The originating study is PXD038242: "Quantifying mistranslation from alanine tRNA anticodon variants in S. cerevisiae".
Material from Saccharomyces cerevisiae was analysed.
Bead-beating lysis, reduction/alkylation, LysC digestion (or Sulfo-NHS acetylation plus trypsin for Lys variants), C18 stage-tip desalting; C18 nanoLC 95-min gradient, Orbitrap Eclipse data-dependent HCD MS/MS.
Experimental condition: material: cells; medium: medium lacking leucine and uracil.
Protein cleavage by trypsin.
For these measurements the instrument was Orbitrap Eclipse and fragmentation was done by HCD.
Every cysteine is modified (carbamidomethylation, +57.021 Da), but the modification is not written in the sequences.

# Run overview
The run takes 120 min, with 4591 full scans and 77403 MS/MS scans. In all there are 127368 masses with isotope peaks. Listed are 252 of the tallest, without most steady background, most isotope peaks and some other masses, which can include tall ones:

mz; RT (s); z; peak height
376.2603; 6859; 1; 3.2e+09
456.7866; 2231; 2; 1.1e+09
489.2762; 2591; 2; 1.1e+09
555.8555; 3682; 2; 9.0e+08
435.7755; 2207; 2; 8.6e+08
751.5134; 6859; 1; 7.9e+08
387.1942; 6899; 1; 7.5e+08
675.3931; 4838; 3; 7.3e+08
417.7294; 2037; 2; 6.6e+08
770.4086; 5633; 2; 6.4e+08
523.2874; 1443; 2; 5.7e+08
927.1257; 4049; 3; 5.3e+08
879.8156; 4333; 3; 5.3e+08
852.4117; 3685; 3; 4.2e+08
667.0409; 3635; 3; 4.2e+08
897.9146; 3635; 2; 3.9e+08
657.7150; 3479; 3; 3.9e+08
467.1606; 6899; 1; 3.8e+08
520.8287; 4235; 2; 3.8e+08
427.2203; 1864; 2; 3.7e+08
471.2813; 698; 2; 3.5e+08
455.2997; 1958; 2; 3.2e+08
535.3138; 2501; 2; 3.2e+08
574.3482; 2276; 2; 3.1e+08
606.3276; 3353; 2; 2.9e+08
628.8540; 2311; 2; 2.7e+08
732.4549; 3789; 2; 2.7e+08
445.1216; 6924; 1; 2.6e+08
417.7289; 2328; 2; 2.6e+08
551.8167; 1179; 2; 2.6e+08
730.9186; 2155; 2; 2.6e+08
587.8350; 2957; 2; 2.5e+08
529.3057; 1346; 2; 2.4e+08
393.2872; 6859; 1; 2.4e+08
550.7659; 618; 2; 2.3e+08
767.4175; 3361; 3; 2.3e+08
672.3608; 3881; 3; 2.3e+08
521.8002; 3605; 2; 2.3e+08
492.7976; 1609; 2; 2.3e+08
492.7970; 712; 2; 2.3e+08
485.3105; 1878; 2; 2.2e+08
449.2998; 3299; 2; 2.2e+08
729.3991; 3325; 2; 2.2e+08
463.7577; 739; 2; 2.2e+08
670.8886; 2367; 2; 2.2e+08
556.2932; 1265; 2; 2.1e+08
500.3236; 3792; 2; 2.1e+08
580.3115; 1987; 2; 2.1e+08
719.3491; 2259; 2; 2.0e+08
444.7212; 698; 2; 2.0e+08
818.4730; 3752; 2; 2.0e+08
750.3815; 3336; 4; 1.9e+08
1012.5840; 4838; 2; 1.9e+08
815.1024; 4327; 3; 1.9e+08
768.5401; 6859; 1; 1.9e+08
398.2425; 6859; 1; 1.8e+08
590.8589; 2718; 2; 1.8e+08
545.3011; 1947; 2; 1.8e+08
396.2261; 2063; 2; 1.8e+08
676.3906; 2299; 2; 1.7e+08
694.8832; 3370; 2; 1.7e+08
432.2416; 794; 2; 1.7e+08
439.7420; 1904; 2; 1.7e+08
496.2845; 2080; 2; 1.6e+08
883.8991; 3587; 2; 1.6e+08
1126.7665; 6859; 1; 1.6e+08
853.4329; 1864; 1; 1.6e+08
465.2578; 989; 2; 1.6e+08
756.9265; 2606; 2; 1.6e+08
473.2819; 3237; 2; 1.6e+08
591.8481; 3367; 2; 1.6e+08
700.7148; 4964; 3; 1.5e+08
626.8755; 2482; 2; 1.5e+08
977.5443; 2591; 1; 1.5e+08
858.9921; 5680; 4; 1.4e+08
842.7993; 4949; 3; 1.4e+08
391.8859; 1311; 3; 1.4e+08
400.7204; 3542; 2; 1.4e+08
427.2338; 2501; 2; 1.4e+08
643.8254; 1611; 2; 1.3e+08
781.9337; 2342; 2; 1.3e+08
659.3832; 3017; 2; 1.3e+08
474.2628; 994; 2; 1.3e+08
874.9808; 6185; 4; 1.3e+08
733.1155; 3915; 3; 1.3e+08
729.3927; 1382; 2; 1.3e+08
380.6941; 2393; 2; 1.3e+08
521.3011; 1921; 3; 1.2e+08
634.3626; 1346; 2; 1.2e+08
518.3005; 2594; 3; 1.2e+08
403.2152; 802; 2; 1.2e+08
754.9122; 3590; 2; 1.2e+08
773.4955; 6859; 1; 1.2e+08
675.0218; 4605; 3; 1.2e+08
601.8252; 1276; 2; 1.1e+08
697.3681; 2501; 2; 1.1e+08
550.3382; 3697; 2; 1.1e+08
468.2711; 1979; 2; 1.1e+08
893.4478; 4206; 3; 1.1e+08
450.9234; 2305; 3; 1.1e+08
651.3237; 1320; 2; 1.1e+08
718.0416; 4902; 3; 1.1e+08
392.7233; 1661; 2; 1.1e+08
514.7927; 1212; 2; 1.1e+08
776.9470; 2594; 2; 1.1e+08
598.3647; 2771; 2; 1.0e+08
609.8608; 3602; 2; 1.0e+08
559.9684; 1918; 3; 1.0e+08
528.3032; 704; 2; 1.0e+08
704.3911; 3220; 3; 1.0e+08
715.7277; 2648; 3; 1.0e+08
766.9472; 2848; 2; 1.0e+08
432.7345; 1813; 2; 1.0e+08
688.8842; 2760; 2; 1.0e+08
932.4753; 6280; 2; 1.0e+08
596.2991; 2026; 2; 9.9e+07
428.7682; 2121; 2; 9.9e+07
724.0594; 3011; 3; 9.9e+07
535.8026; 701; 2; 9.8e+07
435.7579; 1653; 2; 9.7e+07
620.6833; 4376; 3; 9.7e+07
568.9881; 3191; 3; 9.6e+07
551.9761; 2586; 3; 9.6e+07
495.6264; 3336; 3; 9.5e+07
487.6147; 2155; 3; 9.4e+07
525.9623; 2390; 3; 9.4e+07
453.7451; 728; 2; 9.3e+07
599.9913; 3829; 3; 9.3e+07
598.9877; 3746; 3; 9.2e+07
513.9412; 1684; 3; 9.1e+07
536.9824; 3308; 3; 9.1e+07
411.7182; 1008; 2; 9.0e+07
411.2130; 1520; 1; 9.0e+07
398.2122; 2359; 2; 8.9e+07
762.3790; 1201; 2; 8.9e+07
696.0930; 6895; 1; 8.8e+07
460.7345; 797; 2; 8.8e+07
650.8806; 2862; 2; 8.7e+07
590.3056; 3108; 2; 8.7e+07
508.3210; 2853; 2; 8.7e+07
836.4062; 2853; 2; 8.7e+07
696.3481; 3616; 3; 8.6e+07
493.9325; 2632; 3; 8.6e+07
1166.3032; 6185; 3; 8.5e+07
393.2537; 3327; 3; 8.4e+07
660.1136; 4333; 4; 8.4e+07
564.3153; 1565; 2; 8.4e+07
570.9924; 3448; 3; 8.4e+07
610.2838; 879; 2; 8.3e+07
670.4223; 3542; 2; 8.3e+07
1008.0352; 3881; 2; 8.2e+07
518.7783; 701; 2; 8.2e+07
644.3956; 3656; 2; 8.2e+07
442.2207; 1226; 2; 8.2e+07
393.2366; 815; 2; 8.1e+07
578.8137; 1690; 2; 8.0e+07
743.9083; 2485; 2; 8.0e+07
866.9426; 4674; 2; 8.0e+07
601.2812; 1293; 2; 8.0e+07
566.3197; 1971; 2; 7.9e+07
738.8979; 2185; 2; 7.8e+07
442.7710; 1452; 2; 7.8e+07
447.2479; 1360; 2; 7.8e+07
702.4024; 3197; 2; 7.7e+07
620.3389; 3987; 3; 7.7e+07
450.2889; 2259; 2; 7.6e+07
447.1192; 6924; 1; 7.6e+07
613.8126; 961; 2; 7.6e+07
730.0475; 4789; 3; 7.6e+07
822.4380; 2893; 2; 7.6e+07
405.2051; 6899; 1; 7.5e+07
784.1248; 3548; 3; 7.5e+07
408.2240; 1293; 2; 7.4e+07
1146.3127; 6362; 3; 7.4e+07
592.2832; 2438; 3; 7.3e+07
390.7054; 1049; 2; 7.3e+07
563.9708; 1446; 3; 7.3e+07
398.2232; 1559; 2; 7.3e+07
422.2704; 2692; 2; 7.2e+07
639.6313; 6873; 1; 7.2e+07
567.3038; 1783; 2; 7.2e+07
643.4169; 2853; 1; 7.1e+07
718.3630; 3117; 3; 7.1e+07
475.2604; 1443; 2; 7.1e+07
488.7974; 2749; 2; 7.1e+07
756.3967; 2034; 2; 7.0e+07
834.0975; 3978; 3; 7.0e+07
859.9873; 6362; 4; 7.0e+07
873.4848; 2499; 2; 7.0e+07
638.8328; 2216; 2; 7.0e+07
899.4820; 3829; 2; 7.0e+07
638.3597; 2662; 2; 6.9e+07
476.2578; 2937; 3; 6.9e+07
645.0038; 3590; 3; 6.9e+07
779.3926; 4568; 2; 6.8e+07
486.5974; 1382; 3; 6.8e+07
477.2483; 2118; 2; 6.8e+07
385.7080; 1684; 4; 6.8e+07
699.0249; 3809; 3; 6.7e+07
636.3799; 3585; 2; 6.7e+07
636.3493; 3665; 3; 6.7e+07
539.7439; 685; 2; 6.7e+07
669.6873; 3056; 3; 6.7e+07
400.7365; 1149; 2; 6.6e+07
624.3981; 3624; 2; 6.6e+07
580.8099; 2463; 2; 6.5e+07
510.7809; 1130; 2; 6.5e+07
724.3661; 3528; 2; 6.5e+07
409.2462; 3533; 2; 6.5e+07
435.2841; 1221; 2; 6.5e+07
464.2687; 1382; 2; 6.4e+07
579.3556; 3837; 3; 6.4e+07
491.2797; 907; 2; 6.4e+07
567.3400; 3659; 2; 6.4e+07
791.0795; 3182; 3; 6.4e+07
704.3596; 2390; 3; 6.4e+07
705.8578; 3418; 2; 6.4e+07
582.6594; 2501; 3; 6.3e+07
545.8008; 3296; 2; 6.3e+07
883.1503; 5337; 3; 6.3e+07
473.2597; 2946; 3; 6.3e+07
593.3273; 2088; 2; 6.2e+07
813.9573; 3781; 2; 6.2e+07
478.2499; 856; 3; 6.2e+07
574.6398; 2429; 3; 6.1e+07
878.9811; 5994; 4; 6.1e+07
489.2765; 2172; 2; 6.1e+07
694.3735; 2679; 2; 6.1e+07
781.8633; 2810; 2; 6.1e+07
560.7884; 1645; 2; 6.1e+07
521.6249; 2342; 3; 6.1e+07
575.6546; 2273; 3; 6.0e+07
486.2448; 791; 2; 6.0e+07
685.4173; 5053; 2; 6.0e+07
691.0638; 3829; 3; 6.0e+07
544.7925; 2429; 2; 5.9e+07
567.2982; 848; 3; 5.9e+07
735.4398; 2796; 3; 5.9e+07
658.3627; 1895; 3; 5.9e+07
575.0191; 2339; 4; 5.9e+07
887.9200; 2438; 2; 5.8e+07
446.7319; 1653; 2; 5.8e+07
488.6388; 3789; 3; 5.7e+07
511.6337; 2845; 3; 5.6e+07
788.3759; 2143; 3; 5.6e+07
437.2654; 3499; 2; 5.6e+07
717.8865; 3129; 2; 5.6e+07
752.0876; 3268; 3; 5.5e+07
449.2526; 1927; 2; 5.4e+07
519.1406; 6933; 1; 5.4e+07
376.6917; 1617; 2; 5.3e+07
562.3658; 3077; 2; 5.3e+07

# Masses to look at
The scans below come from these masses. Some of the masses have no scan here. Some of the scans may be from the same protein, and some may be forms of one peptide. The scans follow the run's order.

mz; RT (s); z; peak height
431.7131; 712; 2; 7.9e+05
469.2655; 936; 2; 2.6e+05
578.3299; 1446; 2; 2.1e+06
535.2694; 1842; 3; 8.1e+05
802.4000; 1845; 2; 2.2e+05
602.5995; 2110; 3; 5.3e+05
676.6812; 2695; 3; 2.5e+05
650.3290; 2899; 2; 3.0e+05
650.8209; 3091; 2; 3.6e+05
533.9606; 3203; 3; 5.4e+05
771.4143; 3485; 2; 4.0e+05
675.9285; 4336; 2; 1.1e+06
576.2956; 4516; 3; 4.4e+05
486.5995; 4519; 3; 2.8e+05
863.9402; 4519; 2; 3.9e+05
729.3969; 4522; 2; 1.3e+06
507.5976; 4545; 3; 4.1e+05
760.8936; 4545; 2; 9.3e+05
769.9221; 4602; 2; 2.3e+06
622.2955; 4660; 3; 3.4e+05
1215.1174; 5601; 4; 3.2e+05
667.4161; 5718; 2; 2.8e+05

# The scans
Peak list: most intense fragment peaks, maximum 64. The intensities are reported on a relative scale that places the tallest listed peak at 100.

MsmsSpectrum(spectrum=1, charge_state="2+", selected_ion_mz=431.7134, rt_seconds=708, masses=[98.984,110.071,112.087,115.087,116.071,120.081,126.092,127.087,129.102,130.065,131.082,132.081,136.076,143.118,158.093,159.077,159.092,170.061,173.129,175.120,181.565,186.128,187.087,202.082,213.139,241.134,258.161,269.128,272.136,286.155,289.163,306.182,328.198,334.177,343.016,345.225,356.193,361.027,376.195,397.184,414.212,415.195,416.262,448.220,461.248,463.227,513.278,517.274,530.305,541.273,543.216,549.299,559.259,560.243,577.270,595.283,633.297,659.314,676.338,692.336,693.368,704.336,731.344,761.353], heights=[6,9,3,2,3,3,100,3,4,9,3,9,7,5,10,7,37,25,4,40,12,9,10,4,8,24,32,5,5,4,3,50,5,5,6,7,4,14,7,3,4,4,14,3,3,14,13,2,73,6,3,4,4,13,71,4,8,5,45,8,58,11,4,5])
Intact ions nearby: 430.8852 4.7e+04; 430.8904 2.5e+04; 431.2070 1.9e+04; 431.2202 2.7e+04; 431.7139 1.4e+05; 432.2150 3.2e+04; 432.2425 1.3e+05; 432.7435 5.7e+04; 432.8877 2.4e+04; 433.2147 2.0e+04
Peptide call: WVNSSNR
How sure: high
Explained peaks: 112.09 [Imm-R-NH3], 158.09 [y1-NH3], 159.09 [Imm-W], 175.12 [y1], 258.16 [a2], 272.14 [y2-NH3], 286.16 [b2], 289.16 [y2], 376.20 [y3], 463.23 [y4], 559.26 [y5-H2O], 560.24 [y5-NH3], 577.27 [y5], 659.31 [y6-NH3], 676.34 [y6]

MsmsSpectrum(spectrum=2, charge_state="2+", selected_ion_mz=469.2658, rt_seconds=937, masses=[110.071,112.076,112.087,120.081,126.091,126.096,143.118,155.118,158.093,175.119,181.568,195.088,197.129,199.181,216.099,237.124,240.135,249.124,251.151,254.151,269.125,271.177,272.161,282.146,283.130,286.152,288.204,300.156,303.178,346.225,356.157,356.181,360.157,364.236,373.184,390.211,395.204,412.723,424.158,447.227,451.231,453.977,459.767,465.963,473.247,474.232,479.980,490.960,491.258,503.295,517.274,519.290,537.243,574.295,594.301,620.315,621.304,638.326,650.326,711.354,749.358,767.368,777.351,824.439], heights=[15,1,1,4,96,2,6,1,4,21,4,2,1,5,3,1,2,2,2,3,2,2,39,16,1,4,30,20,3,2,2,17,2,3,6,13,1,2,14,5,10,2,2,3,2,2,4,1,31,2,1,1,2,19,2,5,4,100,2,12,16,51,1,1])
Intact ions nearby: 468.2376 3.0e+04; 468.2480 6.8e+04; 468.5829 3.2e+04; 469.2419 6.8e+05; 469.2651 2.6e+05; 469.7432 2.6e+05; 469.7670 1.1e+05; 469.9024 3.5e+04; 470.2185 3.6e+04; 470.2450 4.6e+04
Peptide call: LLHGNDIR
How sure: high
Explained peaks: 110.07 [Imm-H], 112.09 [Imm-R-NH3], 158.09 [y1-NH3], 175.12 [y1], 199.18 [a2], 271.18 [y2-NH3], 288.20 [y2], 346.23 [b3-H2O], 356.18 [y6(2+)], 364.24 [b3], 412.72 [y7(2+)], 424.16 [internal-HGND], 517.27 [y4], 574.30 [y5], 650.33 [b6], 711.35 [y6], 824.44 [y7]

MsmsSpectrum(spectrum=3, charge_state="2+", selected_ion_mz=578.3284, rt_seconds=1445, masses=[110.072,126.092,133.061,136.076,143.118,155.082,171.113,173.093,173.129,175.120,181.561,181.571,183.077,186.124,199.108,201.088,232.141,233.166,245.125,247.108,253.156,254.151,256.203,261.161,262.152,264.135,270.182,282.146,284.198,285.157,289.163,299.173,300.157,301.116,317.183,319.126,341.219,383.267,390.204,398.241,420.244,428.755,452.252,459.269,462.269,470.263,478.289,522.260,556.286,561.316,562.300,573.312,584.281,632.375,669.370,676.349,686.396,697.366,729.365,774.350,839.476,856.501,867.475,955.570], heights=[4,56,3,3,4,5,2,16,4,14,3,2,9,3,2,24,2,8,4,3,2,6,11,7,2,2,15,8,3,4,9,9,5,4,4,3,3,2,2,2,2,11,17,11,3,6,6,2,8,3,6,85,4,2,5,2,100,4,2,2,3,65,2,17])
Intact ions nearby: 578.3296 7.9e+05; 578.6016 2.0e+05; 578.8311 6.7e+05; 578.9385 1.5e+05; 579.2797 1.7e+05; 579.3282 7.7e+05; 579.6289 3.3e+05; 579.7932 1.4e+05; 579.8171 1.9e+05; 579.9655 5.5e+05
Peptide call: EAVK[Acetyl]INK[Acetyl]NR
How sure: fairly high
Explained peaks: 126.09 [Imm-K(ac)-NH3], 143.12 [Imm-K(ac)], 171.11 [internal-AV], 173.09 [a2], 175.12 [y1], 183.08 [b2-H2O], 201.09 [b2], 256.20 [internal-K[Acetyl]I-CO], 270.18 [internal-VK[Acetyl]], 282.15 [b3-H2O], 284.20 [internal-K[Acetyl]I], 285.16 [internal-NK[Acetyl]], 289.16 [y2], 300.16 [b3], 341.22 [internal-AVK[Acetyl]], 383.27 [internal-VK[Acetyl]I], 398.24 [internal-K[Acetyl]IN], 420.24 [y6-NH3(2+)], 428.76 [y6(2+)], 452.25 [b4-H2O], 459.27 [y3], 470.26 [b4], 478.29 [y7(2+)], 556.29 [y4-NH3], 573.31 [y4], 669.37 [y5-NH3], 686.40 [y5], 839.48 [y6-NH3], 856.50 [y6], 955.57 [y7]

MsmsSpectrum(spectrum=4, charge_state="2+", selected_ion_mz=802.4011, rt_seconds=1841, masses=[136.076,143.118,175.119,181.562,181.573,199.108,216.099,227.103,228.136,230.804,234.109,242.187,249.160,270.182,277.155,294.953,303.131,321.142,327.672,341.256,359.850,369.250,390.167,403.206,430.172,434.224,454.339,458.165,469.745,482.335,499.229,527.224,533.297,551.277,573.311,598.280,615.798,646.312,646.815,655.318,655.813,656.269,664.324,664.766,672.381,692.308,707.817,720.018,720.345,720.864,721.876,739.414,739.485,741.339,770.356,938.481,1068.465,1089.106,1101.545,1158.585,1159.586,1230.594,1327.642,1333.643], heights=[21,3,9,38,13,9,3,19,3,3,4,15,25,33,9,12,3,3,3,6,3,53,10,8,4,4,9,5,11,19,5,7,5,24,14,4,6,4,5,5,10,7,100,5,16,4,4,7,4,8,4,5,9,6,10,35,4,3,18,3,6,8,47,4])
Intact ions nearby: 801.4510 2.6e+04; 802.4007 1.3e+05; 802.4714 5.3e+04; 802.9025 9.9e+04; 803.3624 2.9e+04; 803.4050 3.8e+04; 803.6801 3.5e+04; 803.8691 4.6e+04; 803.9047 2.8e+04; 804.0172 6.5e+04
Peptide call: YLPEYHEVK[Acetyl]NNR
How sure: high
Explained peaks: 136.08 [Imm-Y], 143.12 [Imm-K(ac)], 175.12 [y1], 199.11 [internal-PE-CO], 227.10 [internal-PE], 242.19 [internal-VK[Acetyl]-CO], 249.16 [a2], 270.18 [internal-VK[Acetyl]], 277.16 [b2], 390.17 [internal-PEY], 403.21 [y3], 430.17 [internal-EYH], 469.75 [y7(2+)], 527.22 [internal-PEYH], 551.28 [y8(2+)], 573.31 [y4], 615.80 [y9(2+)], 655.32 [y10-H2O(2+)], 655.81 [y10-NH3(2+)], 656.27 [internal-PEYHE], 664.32 [y10(2+)], 672.38 [y5], 720.86 [y11(2+)], 938.48 [y7], 1101.55 [y8], 1230.59 [y9], 1327.64 [y10]

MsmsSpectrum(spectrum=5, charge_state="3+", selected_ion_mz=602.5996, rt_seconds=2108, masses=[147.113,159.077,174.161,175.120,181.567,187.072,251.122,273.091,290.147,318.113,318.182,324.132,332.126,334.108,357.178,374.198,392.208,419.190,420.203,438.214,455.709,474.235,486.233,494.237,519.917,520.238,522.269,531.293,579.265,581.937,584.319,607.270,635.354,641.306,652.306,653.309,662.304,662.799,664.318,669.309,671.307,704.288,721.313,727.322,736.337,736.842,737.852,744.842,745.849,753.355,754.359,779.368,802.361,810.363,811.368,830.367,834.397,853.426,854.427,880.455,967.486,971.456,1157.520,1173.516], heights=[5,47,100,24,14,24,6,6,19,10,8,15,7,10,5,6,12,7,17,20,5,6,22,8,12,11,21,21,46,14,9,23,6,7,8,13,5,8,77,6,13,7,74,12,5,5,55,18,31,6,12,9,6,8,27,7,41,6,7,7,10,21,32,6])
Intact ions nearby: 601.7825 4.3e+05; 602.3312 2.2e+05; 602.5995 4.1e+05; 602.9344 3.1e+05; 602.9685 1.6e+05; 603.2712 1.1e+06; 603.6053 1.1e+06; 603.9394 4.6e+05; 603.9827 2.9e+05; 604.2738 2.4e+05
Peptide call: unknown

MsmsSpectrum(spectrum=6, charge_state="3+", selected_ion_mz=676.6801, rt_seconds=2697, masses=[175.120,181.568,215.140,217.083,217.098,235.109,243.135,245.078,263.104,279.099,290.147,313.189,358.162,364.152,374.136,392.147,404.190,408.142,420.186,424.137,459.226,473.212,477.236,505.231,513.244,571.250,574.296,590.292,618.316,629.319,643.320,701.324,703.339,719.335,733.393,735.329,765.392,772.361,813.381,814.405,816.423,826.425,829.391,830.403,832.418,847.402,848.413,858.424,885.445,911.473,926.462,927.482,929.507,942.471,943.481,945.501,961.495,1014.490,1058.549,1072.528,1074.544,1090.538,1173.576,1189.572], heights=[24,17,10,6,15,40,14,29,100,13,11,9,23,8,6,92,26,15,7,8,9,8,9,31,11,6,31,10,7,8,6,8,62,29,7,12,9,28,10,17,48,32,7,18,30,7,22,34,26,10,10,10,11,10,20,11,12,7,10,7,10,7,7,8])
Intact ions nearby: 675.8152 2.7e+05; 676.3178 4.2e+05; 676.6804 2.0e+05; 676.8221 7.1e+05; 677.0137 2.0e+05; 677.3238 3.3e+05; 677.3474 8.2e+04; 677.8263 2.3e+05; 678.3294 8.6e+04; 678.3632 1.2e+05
Peptide call: AAK[Acetyl]GEK[Acetyl]VERPPCWIM[Oxidation]R
How sure: low
Explained peaks: 175.12 [y1], 313.19 [b3], 629.32 [y14(3+)], 733.39 [y11-CH4SO(2+)], 765.39 [y11(2+)], 814.41 [y6-CH4SO], 826.43 [y13-CH4SO(2+)], 858.42 [y13(2+)], 911.47 [y14-CH4SO(2+)], 943.48 [y14(2+)]

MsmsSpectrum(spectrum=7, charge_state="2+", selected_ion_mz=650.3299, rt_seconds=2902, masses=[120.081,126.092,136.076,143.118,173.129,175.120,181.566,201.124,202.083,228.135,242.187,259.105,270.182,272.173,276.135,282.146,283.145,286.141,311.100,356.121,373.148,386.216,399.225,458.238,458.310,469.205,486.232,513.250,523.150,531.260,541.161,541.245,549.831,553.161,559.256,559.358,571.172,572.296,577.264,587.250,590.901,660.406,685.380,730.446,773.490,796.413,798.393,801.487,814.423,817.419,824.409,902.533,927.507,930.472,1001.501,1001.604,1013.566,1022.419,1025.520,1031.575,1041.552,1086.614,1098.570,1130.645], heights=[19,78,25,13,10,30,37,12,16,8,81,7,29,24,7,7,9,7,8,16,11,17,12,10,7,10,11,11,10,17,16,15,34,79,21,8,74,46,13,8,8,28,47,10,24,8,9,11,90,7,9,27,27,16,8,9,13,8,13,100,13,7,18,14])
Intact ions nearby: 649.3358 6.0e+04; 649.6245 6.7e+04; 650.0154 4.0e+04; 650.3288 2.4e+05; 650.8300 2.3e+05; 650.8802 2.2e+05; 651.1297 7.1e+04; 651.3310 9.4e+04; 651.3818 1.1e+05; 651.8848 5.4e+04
Peptide call: SNGNIEIWNPR
How sure: high
Explained peaks: 175.12 [y1], 202.08 [b2], 259.11 [b3], 272.17 [y2], 356.12 [b4-NH3], 373.15 [b4], 386.22 [y3], 458.24 [a5], 469.21 [b5-NH3], 486.23 [b5], 572.30 [y4], 685.38 [y5], 796.41 [y6-H2O], 814.42 [y6], 927.51 [y7], 1041.55 [y8], 1098.57 [y9]

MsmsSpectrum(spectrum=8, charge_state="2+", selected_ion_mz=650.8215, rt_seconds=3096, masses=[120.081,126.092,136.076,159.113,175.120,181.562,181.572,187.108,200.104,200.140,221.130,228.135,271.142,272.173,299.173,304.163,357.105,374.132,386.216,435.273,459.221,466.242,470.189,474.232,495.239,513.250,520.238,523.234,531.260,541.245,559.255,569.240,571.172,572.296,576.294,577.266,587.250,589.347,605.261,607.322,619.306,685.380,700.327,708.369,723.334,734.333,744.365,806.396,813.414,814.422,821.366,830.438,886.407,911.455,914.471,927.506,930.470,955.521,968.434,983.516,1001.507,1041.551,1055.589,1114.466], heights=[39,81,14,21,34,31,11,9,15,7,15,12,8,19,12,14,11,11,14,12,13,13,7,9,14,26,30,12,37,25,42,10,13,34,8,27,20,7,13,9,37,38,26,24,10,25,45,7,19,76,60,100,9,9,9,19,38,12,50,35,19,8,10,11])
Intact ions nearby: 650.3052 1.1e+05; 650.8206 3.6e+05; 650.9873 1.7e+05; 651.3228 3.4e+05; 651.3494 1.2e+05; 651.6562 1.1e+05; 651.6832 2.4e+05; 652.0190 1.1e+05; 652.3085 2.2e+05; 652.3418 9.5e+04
Against scan 7, this peptide measures about 0.98 Da heavier. Shared peaks include that scan's y1, y2, y3, y4, y5, y6, y7 and y8. Moved by the same mass: that scan's b4 to 374.13.
Peptide call: SN[Deamidated]GNIEIWNPR
How sure: high
Explained peaks: 175.12 [y1], 272.17 [y2], 357.11 [b4-NH3], 374.13 [b4], 386.22 [y3], 470.19 [b5-NH3], 572.30 [y4], 685.38 [y5], 814.42 [y6], 927.51 [y7], 1041.55 [y8]

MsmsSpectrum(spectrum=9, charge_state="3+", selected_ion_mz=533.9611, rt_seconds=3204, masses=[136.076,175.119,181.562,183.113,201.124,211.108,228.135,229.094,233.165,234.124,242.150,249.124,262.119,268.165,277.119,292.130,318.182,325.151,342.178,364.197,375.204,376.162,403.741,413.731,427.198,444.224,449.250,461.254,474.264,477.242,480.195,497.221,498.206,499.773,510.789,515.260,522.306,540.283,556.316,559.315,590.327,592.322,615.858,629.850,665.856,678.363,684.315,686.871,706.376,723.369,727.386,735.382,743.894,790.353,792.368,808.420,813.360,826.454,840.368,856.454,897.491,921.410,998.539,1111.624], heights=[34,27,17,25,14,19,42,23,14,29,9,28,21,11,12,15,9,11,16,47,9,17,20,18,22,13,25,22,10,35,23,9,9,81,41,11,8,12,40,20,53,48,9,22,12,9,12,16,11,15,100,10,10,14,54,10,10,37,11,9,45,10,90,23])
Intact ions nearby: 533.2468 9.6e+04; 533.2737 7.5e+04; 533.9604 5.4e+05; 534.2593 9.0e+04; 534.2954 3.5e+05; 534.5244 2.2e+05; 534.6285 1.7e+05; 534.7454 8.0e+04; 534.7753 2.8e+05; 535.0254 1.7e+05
Peptide call: LNNFITAVHINTSR
How sure: high
Explained peaks: 175.12 [y1], 211.11 [b2-NH3], 228.14 [b2], 229.09 [internal-NN], 234.12 [internal-NF-CO], 262.12 [internal-NF], 325.15 [b3-NH3], 342.18 [b3], 364.20 [y6(2+)], 375.20 [internal-NFI], 376.16 [internal-NNF], 413.73 [y7(2+)], 449.25 [y8(2+)], 477.24 [y4], 499.77 [y9(2+)], 556.32 [y10(2+)], 590.33 [y5], 629.85 [y11(2+)], 678.36 [y12-NH3(2+)], 686.87 [y12(2+)], 727.39 [y6], 735.38 [y13-NH3(2+)], 743.89 [y13(2+)], 826.45 [y7], 856.45 [b8-NH3], 897.49 [y8], 998.54 [y9], 1111.62 [y10]

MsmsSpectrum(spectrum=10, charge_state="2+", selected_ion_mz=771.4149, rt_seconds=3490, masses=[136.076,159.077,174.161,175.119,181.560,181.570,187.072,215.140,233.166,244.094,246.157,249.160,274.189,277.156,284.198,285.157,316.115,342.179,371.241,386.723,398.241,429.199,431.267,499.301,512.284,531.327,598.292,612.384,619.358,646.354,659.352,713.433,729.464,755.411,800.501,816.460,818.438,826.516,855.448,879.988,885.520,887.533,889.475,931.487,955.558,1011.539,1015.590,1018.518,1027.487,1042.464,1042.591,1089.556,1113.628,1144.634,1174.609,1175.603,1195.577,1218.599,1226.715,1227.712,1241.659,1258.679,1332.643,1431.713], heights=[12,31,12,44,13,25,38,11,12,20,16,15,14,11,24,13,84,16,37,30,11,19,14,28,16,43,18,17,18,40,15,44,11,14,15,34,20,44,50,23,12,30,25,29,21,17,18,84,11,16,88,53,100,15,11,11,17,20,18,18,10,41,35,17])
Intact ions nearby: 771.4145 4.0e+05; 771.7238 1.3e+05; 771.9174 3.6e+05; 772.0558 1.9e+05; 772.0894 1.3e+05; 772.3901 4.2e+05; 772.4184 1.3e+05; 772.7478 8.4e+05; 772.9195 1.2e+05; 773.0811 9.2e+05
Peptide call: DAEIASEITIQPVR
How sure: high
Explained peaks: 159.08 [a2], 175.12 [y1], 187.07 [b2], 274.19 [y2], 316.12 [b3], 371.24 [y3], 429.20 [b4], 499.30 [y4], 612.38 [y5], 713.43 [y6], 826.52 [y7], 955.56 [y8], 1042.59 [y9], 1113.63 [y10], 1226.72 [y11], 1227.71 [y11 13C]

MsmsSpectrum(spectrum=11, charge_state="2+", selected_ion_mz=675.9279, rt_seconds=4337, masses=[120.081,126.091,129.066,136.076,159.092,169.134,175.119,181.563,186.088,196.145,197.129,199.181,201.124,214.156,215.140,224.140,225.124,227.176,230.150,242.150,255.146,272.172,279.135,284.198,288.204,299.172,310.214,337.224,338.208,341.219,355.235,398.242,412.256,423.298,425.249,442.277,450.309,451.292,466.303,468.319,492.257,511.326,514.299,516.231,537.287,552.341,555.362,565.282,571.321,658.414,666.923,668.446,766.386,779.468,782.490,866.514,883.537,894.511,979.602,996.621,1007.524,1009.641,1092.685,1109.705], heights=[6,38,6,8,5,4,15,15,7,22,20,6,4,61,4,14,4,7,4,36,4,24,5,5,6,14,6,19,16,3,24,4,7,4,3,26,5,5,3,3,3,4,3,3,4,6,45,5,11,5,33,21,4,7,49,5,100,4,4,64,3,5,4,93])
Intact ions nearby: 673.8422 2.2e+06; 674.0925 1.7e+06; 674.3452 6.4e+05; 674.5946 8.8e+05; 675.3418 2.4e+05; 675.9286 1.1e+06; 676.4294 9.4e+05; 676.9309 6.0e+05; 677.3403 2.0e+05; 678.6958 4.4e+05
Peptide call: QILLTNIIK[Acetyl]PR
How sure: high
Explained peaks: 126.09 [Imm-K(ac)-NH3], 175.12 [y1], 197.13 [internal-LT-H2O], 199.18 [internal-IL-CO], 214.16 [a2], 215.14 [internal-LT], 224.14 [b2-H2O], 225.12 [b2-NH3], 227.18 [internal-IL], 242.15 [b2], 255.15 [y2-NH3], 272.17 [y2], 284.20 [internal-IK[Acetyl]], 337.22 [b3-H2O], 338.21 [b3-NH3], 341.22 [internal-NII], 355.24 [b3], 425.25 [y3-NH3], 442.28 [y3], 450.31 [b4-H2O], 451.29 [b4-NH3], 468.32 [b4], 511.33 [internal-NIIK[Acetyl]], 552.34 [b5-NH3], 555.36 [y4], 666.92 [prec-H2O(2+)], 668.45 [y5], 779.47 [b7-NH3], 782.49 [y6], 866.51 [y7-NH3], 883.54 [y7], 979.60 [y8-NH3], 996.62 [y8], 1092.69 [y9-NH3], 1109.71 [y9]

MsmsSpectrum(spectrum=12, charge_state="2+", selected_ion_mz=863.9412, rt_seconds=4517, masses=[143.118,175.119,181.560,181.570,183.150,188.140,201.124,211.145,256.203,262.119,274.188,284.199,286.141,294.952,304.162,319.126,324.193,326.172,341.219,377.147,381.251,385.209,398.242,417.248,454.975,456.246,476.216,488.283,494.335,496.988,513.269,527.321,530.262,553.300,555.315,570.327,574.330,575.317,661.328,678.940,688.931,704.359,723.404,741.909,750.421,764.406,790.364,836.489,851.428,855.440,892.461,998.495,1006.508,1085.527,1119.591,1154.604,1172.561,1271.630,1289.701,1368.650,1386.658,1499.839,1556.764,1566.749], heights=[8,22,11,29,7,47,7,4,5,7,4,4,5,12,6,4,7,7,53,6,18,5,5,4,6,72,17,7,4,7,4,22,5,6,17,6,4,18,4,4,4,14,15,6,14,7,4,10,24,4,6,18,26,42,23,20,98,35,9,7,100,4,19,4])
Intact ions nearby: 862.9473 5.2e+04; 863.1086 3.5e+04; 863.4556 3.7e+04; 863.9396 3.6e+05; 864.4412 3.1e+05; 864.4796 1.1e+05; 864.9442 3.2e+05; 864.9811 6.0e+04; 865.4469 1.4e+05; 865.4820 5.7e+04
Peptide call: K[Acetyl]K[Acetyl]DVSSFFESAIER
How sure: fairly high
Explained peaks: 143.12 [a1], 175.12 [y1], 286.14 [internal-K[Acetyl]D], 304.16 [y2], 324.19 [b2-NH3], 341.22 [b2], 385.21 [internal-K[Acetyl]DV], 417.25 [y3], 456.25 [b3], 488.28 [y4], 527.32 [a4], 555.32 [b4], 575.32 [y5], 704.36 [y6], 851.43 [y7], 998.50 [y8], 1085.53 [y9], 1172.56 [y10], 1271.63 [y11], 1368.65 [y12-H2O], 1386.66 [y12], 1556.76 [y13]

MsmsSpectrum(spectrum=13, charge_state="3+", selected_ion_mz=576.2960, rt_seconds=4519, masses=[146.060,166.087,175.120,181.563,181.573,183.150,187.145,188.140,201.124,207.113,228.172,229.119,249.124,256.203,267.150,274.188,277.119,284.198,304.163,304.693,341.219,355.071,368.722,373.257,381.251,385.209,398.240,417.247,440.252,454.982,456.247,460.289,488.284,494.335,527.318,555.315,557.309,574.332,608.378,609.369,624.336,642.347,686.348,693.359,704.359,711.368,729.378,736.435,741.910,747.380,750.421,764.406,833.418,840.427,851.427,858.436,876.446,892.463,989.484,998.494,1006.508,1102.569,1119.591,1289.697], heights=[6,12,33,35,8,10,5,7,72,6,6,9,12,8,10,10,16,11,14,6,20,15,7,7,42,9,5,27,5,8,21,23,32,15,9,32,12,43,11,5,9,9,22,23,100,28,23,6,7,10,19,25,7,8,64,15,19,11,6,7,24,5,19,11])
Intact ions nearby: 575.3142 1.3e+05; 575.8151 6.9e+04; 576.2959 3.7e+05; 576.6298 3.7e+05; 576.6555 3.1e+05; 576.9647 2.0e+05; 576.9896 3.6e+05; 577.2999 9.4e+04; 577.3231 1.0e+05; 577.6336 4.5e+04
Same neutral mass as scan 12, at another charge and at about the same time. Recurring here: scan 12's b4, y1, y2, y3, y4, y6, y7 and y8.
Peptide call: K[Acetyl]K[Acetyl]DVSSFFESAIER
How sure: medium
Alternatives: [Acetyl]-K[Acetyl]KDVSSFFESAIER, very low
Explained peaks (first sequence): 175.12 [y1], 249.12 [internal-FE-CO], 277.12 [internal-FE], 304.16 [y2], 341.22 [b2], 385.21 [internal-K[Acetyl]DV], 417.25 [y3], 456.25 [b3], 488.28 [y4], 527.32 [a4], 555.32 [b4], 557.31 [y5-H2O], 624.34 [b5-H2O], 642.35 [b5], 686.35 [y6-H2O], 704.36 [y6], 711.37 [b6-H2O], 729.38 [b6], 833.42 [y7-H2O], 851.43 [y7], 858.44 [b7-H2O], 876.45 [b7], 998.49 [y8]

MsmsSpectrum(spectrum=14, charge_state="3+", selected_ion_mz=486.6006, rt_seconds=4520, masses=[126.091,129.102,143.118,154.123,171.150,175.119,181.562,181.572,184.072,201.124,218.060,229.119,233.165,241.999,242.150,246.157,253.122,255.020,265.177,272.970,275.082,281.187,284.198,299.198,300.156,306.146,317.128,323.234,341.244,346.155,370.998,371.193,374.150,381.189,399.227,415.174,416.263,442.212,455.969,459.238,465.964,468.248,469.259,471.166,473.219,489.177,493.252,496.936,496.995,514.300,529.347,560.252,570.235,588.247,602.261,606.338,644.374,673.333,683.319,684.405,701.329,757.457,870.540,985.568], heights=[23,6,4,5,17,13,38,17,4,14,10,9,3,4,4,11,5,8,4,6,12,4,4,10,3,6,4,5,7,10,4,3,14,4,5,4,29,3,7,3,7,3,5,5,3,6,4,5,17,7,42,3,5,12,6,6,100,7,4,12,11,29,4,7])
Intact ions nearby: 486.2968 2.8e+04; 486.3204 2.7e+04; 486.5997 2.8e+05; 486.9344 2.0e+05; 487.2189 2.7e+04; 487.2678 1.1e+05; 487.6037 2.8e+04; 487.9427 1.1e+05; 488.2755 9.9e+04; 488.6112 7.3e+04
Peptide call: GCGVVDILDLK[Acetyl]AR
How sure: high
Explained peaks: 126.09 [Imm-K(ac)-NH3], 143.12 [Imm-K(ac)], 175.12 [y1], 201.12 [internal-DI-CO], 218.06 [b2], 229.12 [internal-DI], 242.15 [internal-K[Acetyl]A], 246.16 [y2], 265.18 [y4(2+)], 275.08 [b3], 284.20 [internal-LK[Acetyl]], 317.13 [internal-CGV], 346.16 [a4], 371.19 [internal-GVVD], 374.15 [b4], 399.23 [internal-DLK[Acetyl]], 416.26 [y3], 473.22 [b5], 529.35 [y4], 560.25 [a6], 570.24 [b6-H2O], 588.25 [b6], 644.37 [y5], 673.33 [a7], 683.32 [b7-H2O], 701.33 [b7], 757.46 [y6], 870.54 [y7], 985.57 [y8]

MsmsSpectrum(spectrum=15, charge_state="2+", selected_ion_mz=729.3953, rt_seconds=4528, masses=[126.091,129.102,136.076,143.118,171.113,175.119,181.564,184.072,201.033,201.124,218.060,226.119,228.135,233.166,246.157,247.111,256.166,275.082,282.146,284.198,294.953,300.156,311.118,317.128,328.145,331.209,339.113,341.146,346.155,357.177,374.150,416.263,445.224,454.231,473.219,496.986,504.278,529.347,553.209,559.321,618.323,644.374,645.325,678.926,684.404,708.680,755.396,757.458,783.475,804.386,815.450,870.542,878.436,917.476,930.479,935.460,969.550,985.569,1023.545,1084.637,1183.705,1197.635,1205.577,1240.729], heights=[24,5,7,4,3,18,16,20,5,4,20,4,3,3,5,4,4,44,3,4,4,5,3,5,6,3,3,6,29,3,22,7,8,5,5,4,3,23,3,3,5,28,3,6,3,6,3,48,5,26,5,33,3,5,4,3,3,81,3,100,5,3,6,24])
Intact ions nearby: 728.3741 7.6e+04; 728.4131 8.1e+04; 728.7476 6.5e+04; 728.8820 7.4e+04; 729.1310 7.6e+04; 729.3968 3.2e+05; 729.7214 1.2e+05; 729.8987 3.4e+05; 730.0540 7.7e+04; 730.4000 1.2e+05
The same neutral mass as scan 14, at another charge and at about the same time. The peaks in common include scan 14's y1, y2, y3, y4, y5, y6, y7 and y8.
Peptide call: GCGVVDILDLK[Acetyl]AR
How sure: high
Explained peaks: 126.09 [Imm-K(ac)-NH3], 143.12 [Imm-K(ac)], 175.12 [y1], 218.06 [b2], 246.16 [y2], 256.17 [internal-GVV], 275.08 [b3], 284.20 [internal-LK[Acetyl]], 317.13 [internal-CGV], 346.16 [a4], 374.15 [b4], 416.26 [y3], 445.22 [a5], 473.22 [b5], 529.35 [y4], 644.37 [y5], 757.46 [y6], 870.54 [y7], 985.57 [y8], 1084.64 [y9], 1183.71 [y10], 1240.73 [y11]

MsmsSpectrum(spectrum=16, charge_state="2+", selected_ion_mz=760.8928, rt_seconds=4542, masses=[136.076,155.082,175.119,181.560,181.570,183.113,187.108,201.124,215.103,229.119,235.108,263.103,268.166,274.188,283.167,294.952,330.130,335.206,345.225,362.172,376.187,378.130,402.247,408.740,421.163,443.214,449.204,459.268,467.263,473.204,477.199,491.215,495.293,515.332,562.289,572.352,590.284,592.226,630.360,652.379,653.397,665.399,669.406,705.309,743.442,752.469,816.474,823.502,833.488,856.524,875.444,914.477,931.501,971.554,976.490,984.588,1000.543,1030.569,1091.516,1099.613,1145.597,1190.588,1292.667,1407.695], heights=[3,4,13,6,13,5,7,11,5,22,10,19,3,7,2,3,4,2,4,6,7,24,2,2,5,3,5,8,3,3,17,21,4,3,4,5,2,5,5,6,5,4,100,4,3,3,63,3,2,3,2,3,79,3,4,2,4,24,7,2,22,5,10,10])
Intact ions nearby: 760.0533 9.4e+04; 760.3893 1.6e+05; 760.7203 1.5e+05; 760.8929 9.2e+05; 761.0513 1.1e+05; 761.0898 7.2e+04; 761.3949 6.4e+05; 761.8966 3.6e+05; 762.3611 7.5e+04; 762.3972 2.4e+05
Peptide call: IDFDVDFPINK[Acetyl]R
How sure: high
Explained peaks: 175.12 [y1], 187.11 [internal-DV-CO], 201.12 [a2], 215.10 [internal-DV], 229.12 [b2], 235.11 [internal-DF-CO], 263.10 [internal-DF], 330.13 [internal-DVD], 345.23 [y2], 362.17 [internal-FDV], 376.19 [b3], 378.13 [internal-DFD], 408.74 [y6(2+)], 459.27 [y3], 473.20 [b4-H2O], 477.20 [internal-DFDV], 491.22 [b4], 495.29 [internal-PINK[Acetyl]], 562.29 [a5], 572.35 [y4], 590.28 [b5], 652.38 [y5-NH3], 669.41 [y5], 705.31 [b6], 816.47 [y6], 914.48 [y7-NH3], 931.50 [y7], 1030.57 [y8], 1145.60 [y9], 1292.67 [y10], 1407.70 [y11]

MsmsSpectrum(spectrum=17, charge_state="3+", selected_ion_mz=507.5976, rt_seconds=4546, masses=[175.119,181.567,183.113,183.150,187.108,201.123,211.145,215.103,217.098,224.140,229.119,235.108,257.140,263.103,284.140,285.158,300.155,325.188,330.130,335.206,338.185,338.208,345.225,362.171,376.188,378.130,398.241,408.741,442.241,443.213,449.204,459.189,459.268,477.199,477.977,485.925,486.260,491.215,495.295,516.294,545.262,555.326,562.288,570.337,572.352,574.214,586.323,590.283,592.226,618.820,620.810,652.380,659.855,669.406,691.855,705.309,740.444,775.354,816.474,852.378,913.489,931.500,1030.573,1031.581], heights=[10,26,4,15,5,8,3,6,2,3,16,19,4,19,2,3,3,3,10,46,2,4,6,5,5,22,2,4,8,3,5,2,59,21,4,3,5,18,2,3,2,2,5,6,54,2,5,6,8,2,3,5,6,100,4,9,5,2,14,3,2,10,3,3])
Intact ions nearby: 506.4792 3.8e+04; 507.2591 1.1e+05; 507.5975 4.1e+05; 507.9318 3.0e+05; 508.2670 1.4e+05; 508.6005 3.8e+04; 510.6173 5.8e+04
Same neutral mass as scan 16, at another charge and at about the same time. Recurring here: that scan's y2, y3, y4, y5, y6, y6(2+), y7 and y8.
Peptide call: IDFDVDFPINK[Acetyl]R
How sure: high
Explained peaks: 175.12 [y1], 183.15 [internal-PI-CO], 187.11 [internal-DV-CO], 201.12 [a2], 211.15 [internal-PI], 215.10 [internal-DV], 229.12 [b2], 235.11 [internal-DF-CO], 263.10 [internal-DF], 285.16 [internal-NK[Acetyl]], 325.19 [internal-PIN], 330.13 [internal-DVD], 335.21 [y5(2+)], 345.23 [y2], 362.17 [internal-FDV], 376.19 [b3], 378.13 [internal-DFD], 398.24 [internal-INK[Acetyl]], 408.74 [y6(2+)], 442.24 [y3-NH3], 459.27 [y3], 477.20 [internal-DFDV], 491.22 [b4], 495.30 [internal-PINK[Acetyl]], 555.33 [y4-NH3], 562.29 [a5], 572.35 [y4], 590.28 [b5], 652.38 [y5-NH3], 669.41 [y5], 705.31 [b6], 816.47 [y6], 852.38 [b7], 913.49 [y7-H2O], 931.50 [y7], 1030.57 [y8], 1031.58 [y8 13C]

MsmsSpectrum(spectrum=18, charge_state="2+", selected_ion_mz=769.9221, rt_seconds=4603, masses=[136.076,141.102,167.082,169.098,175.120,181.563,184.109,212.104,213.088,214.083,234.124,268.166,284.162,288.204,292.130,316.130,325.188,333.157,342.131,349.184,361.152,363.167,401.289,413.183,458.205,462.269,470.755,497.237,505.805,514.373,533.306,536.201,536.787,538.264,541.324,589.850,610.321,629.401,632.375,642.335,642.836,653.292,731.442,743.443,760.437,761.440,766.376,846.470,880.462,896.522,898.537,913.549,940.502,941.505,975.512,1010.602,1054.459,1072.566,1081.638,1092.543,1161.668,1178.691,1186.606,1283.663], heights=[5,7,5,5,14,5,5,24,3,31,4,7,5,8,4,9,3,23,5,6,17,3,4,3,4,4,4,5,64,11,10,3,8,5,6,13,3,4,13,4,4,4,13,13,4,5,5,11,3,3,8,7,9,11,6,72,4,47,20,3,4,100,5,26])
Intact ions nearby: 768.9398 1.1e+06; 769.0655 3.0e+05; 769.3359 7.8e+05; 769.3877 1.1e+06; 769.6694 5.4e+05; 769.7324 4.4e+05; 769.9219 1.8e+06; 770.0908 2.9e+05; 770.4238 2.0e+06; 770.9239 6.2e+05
Peptide call: [Acetyl]-GNFPAPK[Acetyl]NDLILR
How sure: high
Explained peaks: 141.10 [internal-PA-CO], 169.10 [internal-PA], 175.12 [y1], 214.08 [b2], 268.17 [internal-PK[Acetyl]], 288.20 [y2], 333.16 [a3], 361.15 [b3], 401.29 [y3], 458.21 [b4], 497.24 [internal-PK[Acetyl]ND], 505.81 [y8(2+)], 514.37 [y4], 541.32 [y9(2+)], 589.85 [y10(2+)], 610.32 [internal-PK[Acetyl]NDL], 629.40 [y5], 743.44 [y6], 896.52 [y7-NH3], 913.55 [y7], 1010.60 [y8], 1081.64 [y9], 1161.67 [y10-NH3], 1178.69 [y10]

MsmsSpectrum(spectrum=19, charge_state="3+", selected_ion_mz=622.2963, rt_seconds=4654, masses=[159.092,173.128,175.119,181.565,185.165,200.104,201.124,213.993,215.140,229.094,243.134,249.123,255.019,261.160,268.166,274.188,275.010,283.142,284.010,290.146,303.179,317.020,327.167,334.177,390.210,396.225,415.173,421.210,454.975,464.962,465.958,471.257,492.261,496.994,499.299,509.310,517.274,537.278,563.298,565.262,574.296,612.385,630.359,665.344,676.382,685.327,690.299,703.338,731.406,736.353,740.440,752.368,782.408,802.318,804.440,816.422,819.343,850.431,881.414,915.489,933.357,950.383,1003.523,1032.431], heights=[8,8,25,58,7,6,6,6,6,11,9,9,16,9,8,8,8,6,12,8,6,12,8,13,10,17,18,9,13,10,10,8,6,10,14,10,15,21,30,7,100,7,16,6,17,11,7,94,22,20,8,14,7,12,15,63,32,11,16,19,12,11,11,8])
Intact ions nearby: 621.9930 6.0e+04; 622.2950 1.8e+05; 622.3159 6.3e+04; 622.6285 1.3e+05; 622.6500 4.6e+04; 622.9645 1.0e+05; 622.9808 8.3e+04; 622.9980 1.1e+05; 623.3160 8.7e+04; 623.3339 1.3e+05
Peptide call: NNWFQEMVIEGGK[Acetyl]DR
How sure: high
Explained peaks: 159.09 [Imm-W], 175.12 [y1], 215.14 [internal-IE-CO], 229.09 [b2], 243.13 [internal-IE], 290.15 [y2], 415.17 [b3], 517.27 [y4], 574.30 [y5], 685.33 [y6-H2O], 690.30 [b5], 703.34 [y6], 802.32 [b6-NH3], 816.42 [y7], 819.34 [b6], 915.49 [y8], 933.36 [b7-NH3], 950.38 [b7], 1032.43 [b8-NH3]

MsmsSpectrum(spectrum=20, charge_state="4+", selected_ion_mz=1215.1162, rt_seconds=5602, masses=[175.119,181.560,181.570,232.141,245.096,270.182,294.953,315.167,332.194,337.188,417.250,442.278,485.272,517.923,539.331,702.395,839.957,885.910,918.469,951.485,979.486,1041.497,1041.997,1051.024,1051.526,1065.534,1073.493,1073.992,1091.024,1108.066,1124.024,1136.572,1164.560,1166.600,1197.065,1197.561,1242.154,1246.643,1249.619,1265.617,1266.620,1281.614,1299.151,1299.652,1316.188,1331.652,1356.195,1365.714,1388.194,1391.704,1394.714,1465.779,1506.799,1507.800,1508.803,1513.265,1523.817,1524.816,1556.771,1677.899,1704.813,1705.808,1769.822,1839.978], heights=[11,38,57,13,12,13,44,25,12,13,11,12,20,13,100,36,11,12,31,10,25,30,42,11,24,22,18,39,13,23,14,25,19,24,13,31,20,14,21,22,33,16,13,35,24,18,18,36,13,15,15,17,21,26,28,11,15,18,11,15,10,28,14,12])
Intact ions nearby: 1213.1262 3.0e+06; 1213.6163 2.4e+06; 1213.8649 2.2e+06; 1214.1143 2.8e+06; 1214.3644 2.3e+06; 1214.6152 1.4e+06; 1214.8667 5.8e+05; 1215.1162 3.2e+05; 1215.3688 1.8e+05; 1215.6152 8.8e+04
Peptide call: no peptide assigned

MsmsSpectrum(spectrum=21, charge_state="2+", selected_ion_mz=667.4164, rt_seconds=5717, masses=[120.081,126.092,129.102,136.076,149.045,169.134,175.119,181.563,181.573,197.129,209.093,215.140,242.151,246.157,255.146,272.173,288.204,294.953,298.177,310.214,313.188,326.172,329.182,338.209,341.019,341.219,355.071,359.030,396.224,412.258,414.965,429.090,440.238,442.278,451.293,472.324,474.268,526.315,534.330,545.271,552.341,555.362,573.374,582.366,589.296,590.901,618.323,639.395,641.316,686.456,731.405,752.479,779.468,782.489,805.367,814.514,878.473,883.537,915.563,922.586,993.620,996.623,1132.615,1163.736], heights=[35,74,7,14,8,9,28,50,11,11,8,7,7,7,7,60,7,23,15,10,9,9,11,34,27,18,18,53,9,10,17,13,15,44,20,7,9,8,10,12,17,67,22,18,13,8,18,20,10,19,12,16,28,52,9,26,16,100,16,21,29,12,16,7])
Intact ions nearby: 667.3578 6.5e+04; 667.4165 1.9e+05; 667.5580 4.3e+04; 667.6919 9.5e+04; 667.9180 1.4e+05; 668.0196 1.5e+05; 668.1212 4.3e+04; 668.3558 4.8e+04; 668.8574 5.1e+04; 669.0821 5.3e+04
Relative to scan 11, the neutral mass is about 17.02 Da lighter. Recurring here: scan 11's y1, y2, y3, y4, y6, y7 and y8. Moved by the same mass: that scan's b3 to 338.21, b4 to 451.29.
Peptide call: [Gln->pyro-Glu]-QILLTNIIK[Acetyl]PR
How sure: high
Explained peaks: 126.09 [Imm-K(ac)-NH3], 175.12 [y1], 197.13 [a2], 255.15 [y2-NH3], 272.17 [y2], 310.21 [a3], 329.18 [internal-LTN], 338.21 [b3], 341.22 [internal-NII], 442.28 [y3], 451.29 [b4], 534.33 [b5-H2O], 552.34 [b5], 555.36 [y4], 779.47 [b7], 782.49 [y6], 883.54 [y7], 996.62 [y8]

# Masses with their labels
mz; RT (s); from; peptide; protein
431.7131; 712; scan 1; WVNSSNR; UTP4
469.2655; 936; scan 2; LLHGNDIR; UTP4
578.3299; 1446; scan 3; EAVK[Acetyl]INK[Acetyl]NR; HEM12
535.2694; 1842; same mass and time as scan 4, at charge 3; YLPEYHEVK[Acetyl]NNR; HEM12
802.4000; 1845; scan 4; YLPEYHEVK[Acetyl]NNR; HEM12
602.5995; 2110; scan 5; no label; -
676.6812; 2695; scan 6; AAK[Acetyl]GEK[Acetyl]VERPPCWIM[Oxidation]R (only a guess); HEM12, if the peptide is right
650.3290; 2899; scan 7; SNGNIEIWNPR; UTP4
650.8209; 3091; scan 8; SN[Deamidated]GNIEIWNPR; UTP4
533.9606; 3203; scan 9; LNNFITAVHINTSR; UTP4
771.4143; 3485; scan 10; DAEIASEITIQPVR; HEM12
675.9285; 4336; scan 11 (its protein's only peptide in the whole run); QILLTNIIK[Acetyl]PR; YJR124C (rests on one peptide)
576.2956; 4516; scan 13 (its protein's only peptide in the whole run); K[Acetyl]K[Acetyl]DVSSFFESAIER (site uncertain); ETT1 (rests on one peptide)
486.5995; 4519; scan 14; GCGVVDILDLK[Acetyl]AR; UTP4
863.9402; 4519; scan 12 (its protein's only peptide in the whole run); K[Acetyl]K[Acetyl]DVSSFFESAIER; ETT1 (rests on one peptide)
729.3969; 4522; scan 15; GCGVVDILDLK[Acetyl]AR; UTP4
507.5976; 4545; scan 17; IDFDVDFPINK[Acetyl]R; UTP4
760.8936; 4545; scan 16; IDFDVDFPINK[Acetyl]R; UTP4
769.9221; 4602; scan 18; [Acetyl]-GNFPAPK[Acetyl]NDLILR; HEM12
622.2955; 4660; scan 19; NNWFQEMVIEGGK[Acetyl]DR; UTP4
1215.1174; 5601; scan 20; no label; -
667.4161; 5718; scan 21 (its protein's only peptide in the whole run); [Gln->pyro-Glu]-QILLTNIIK[Acetyl]PR; YJR124C (rests on one peptide)

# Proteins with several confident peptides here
- Scans 1, 2, 7, 8, 9, 14, 15, 16, 17 and 19: 7 peptides of U3 small nucleolar RNA-associated protein 4 (UTP4, Q06679). These scans cover residues 72-97, 320-334, 546-558, 566-579 and 657-668 of its 776 residues.
- Scans 3, 4, 10 and 18: 4 peptides of Uroporphyrinogen decarboxylase (HEM12, P32347). These scans cover residues 2-14, 35-46, 54-67 and 287-295 of its 362 residues. Scan 6 may belong here too.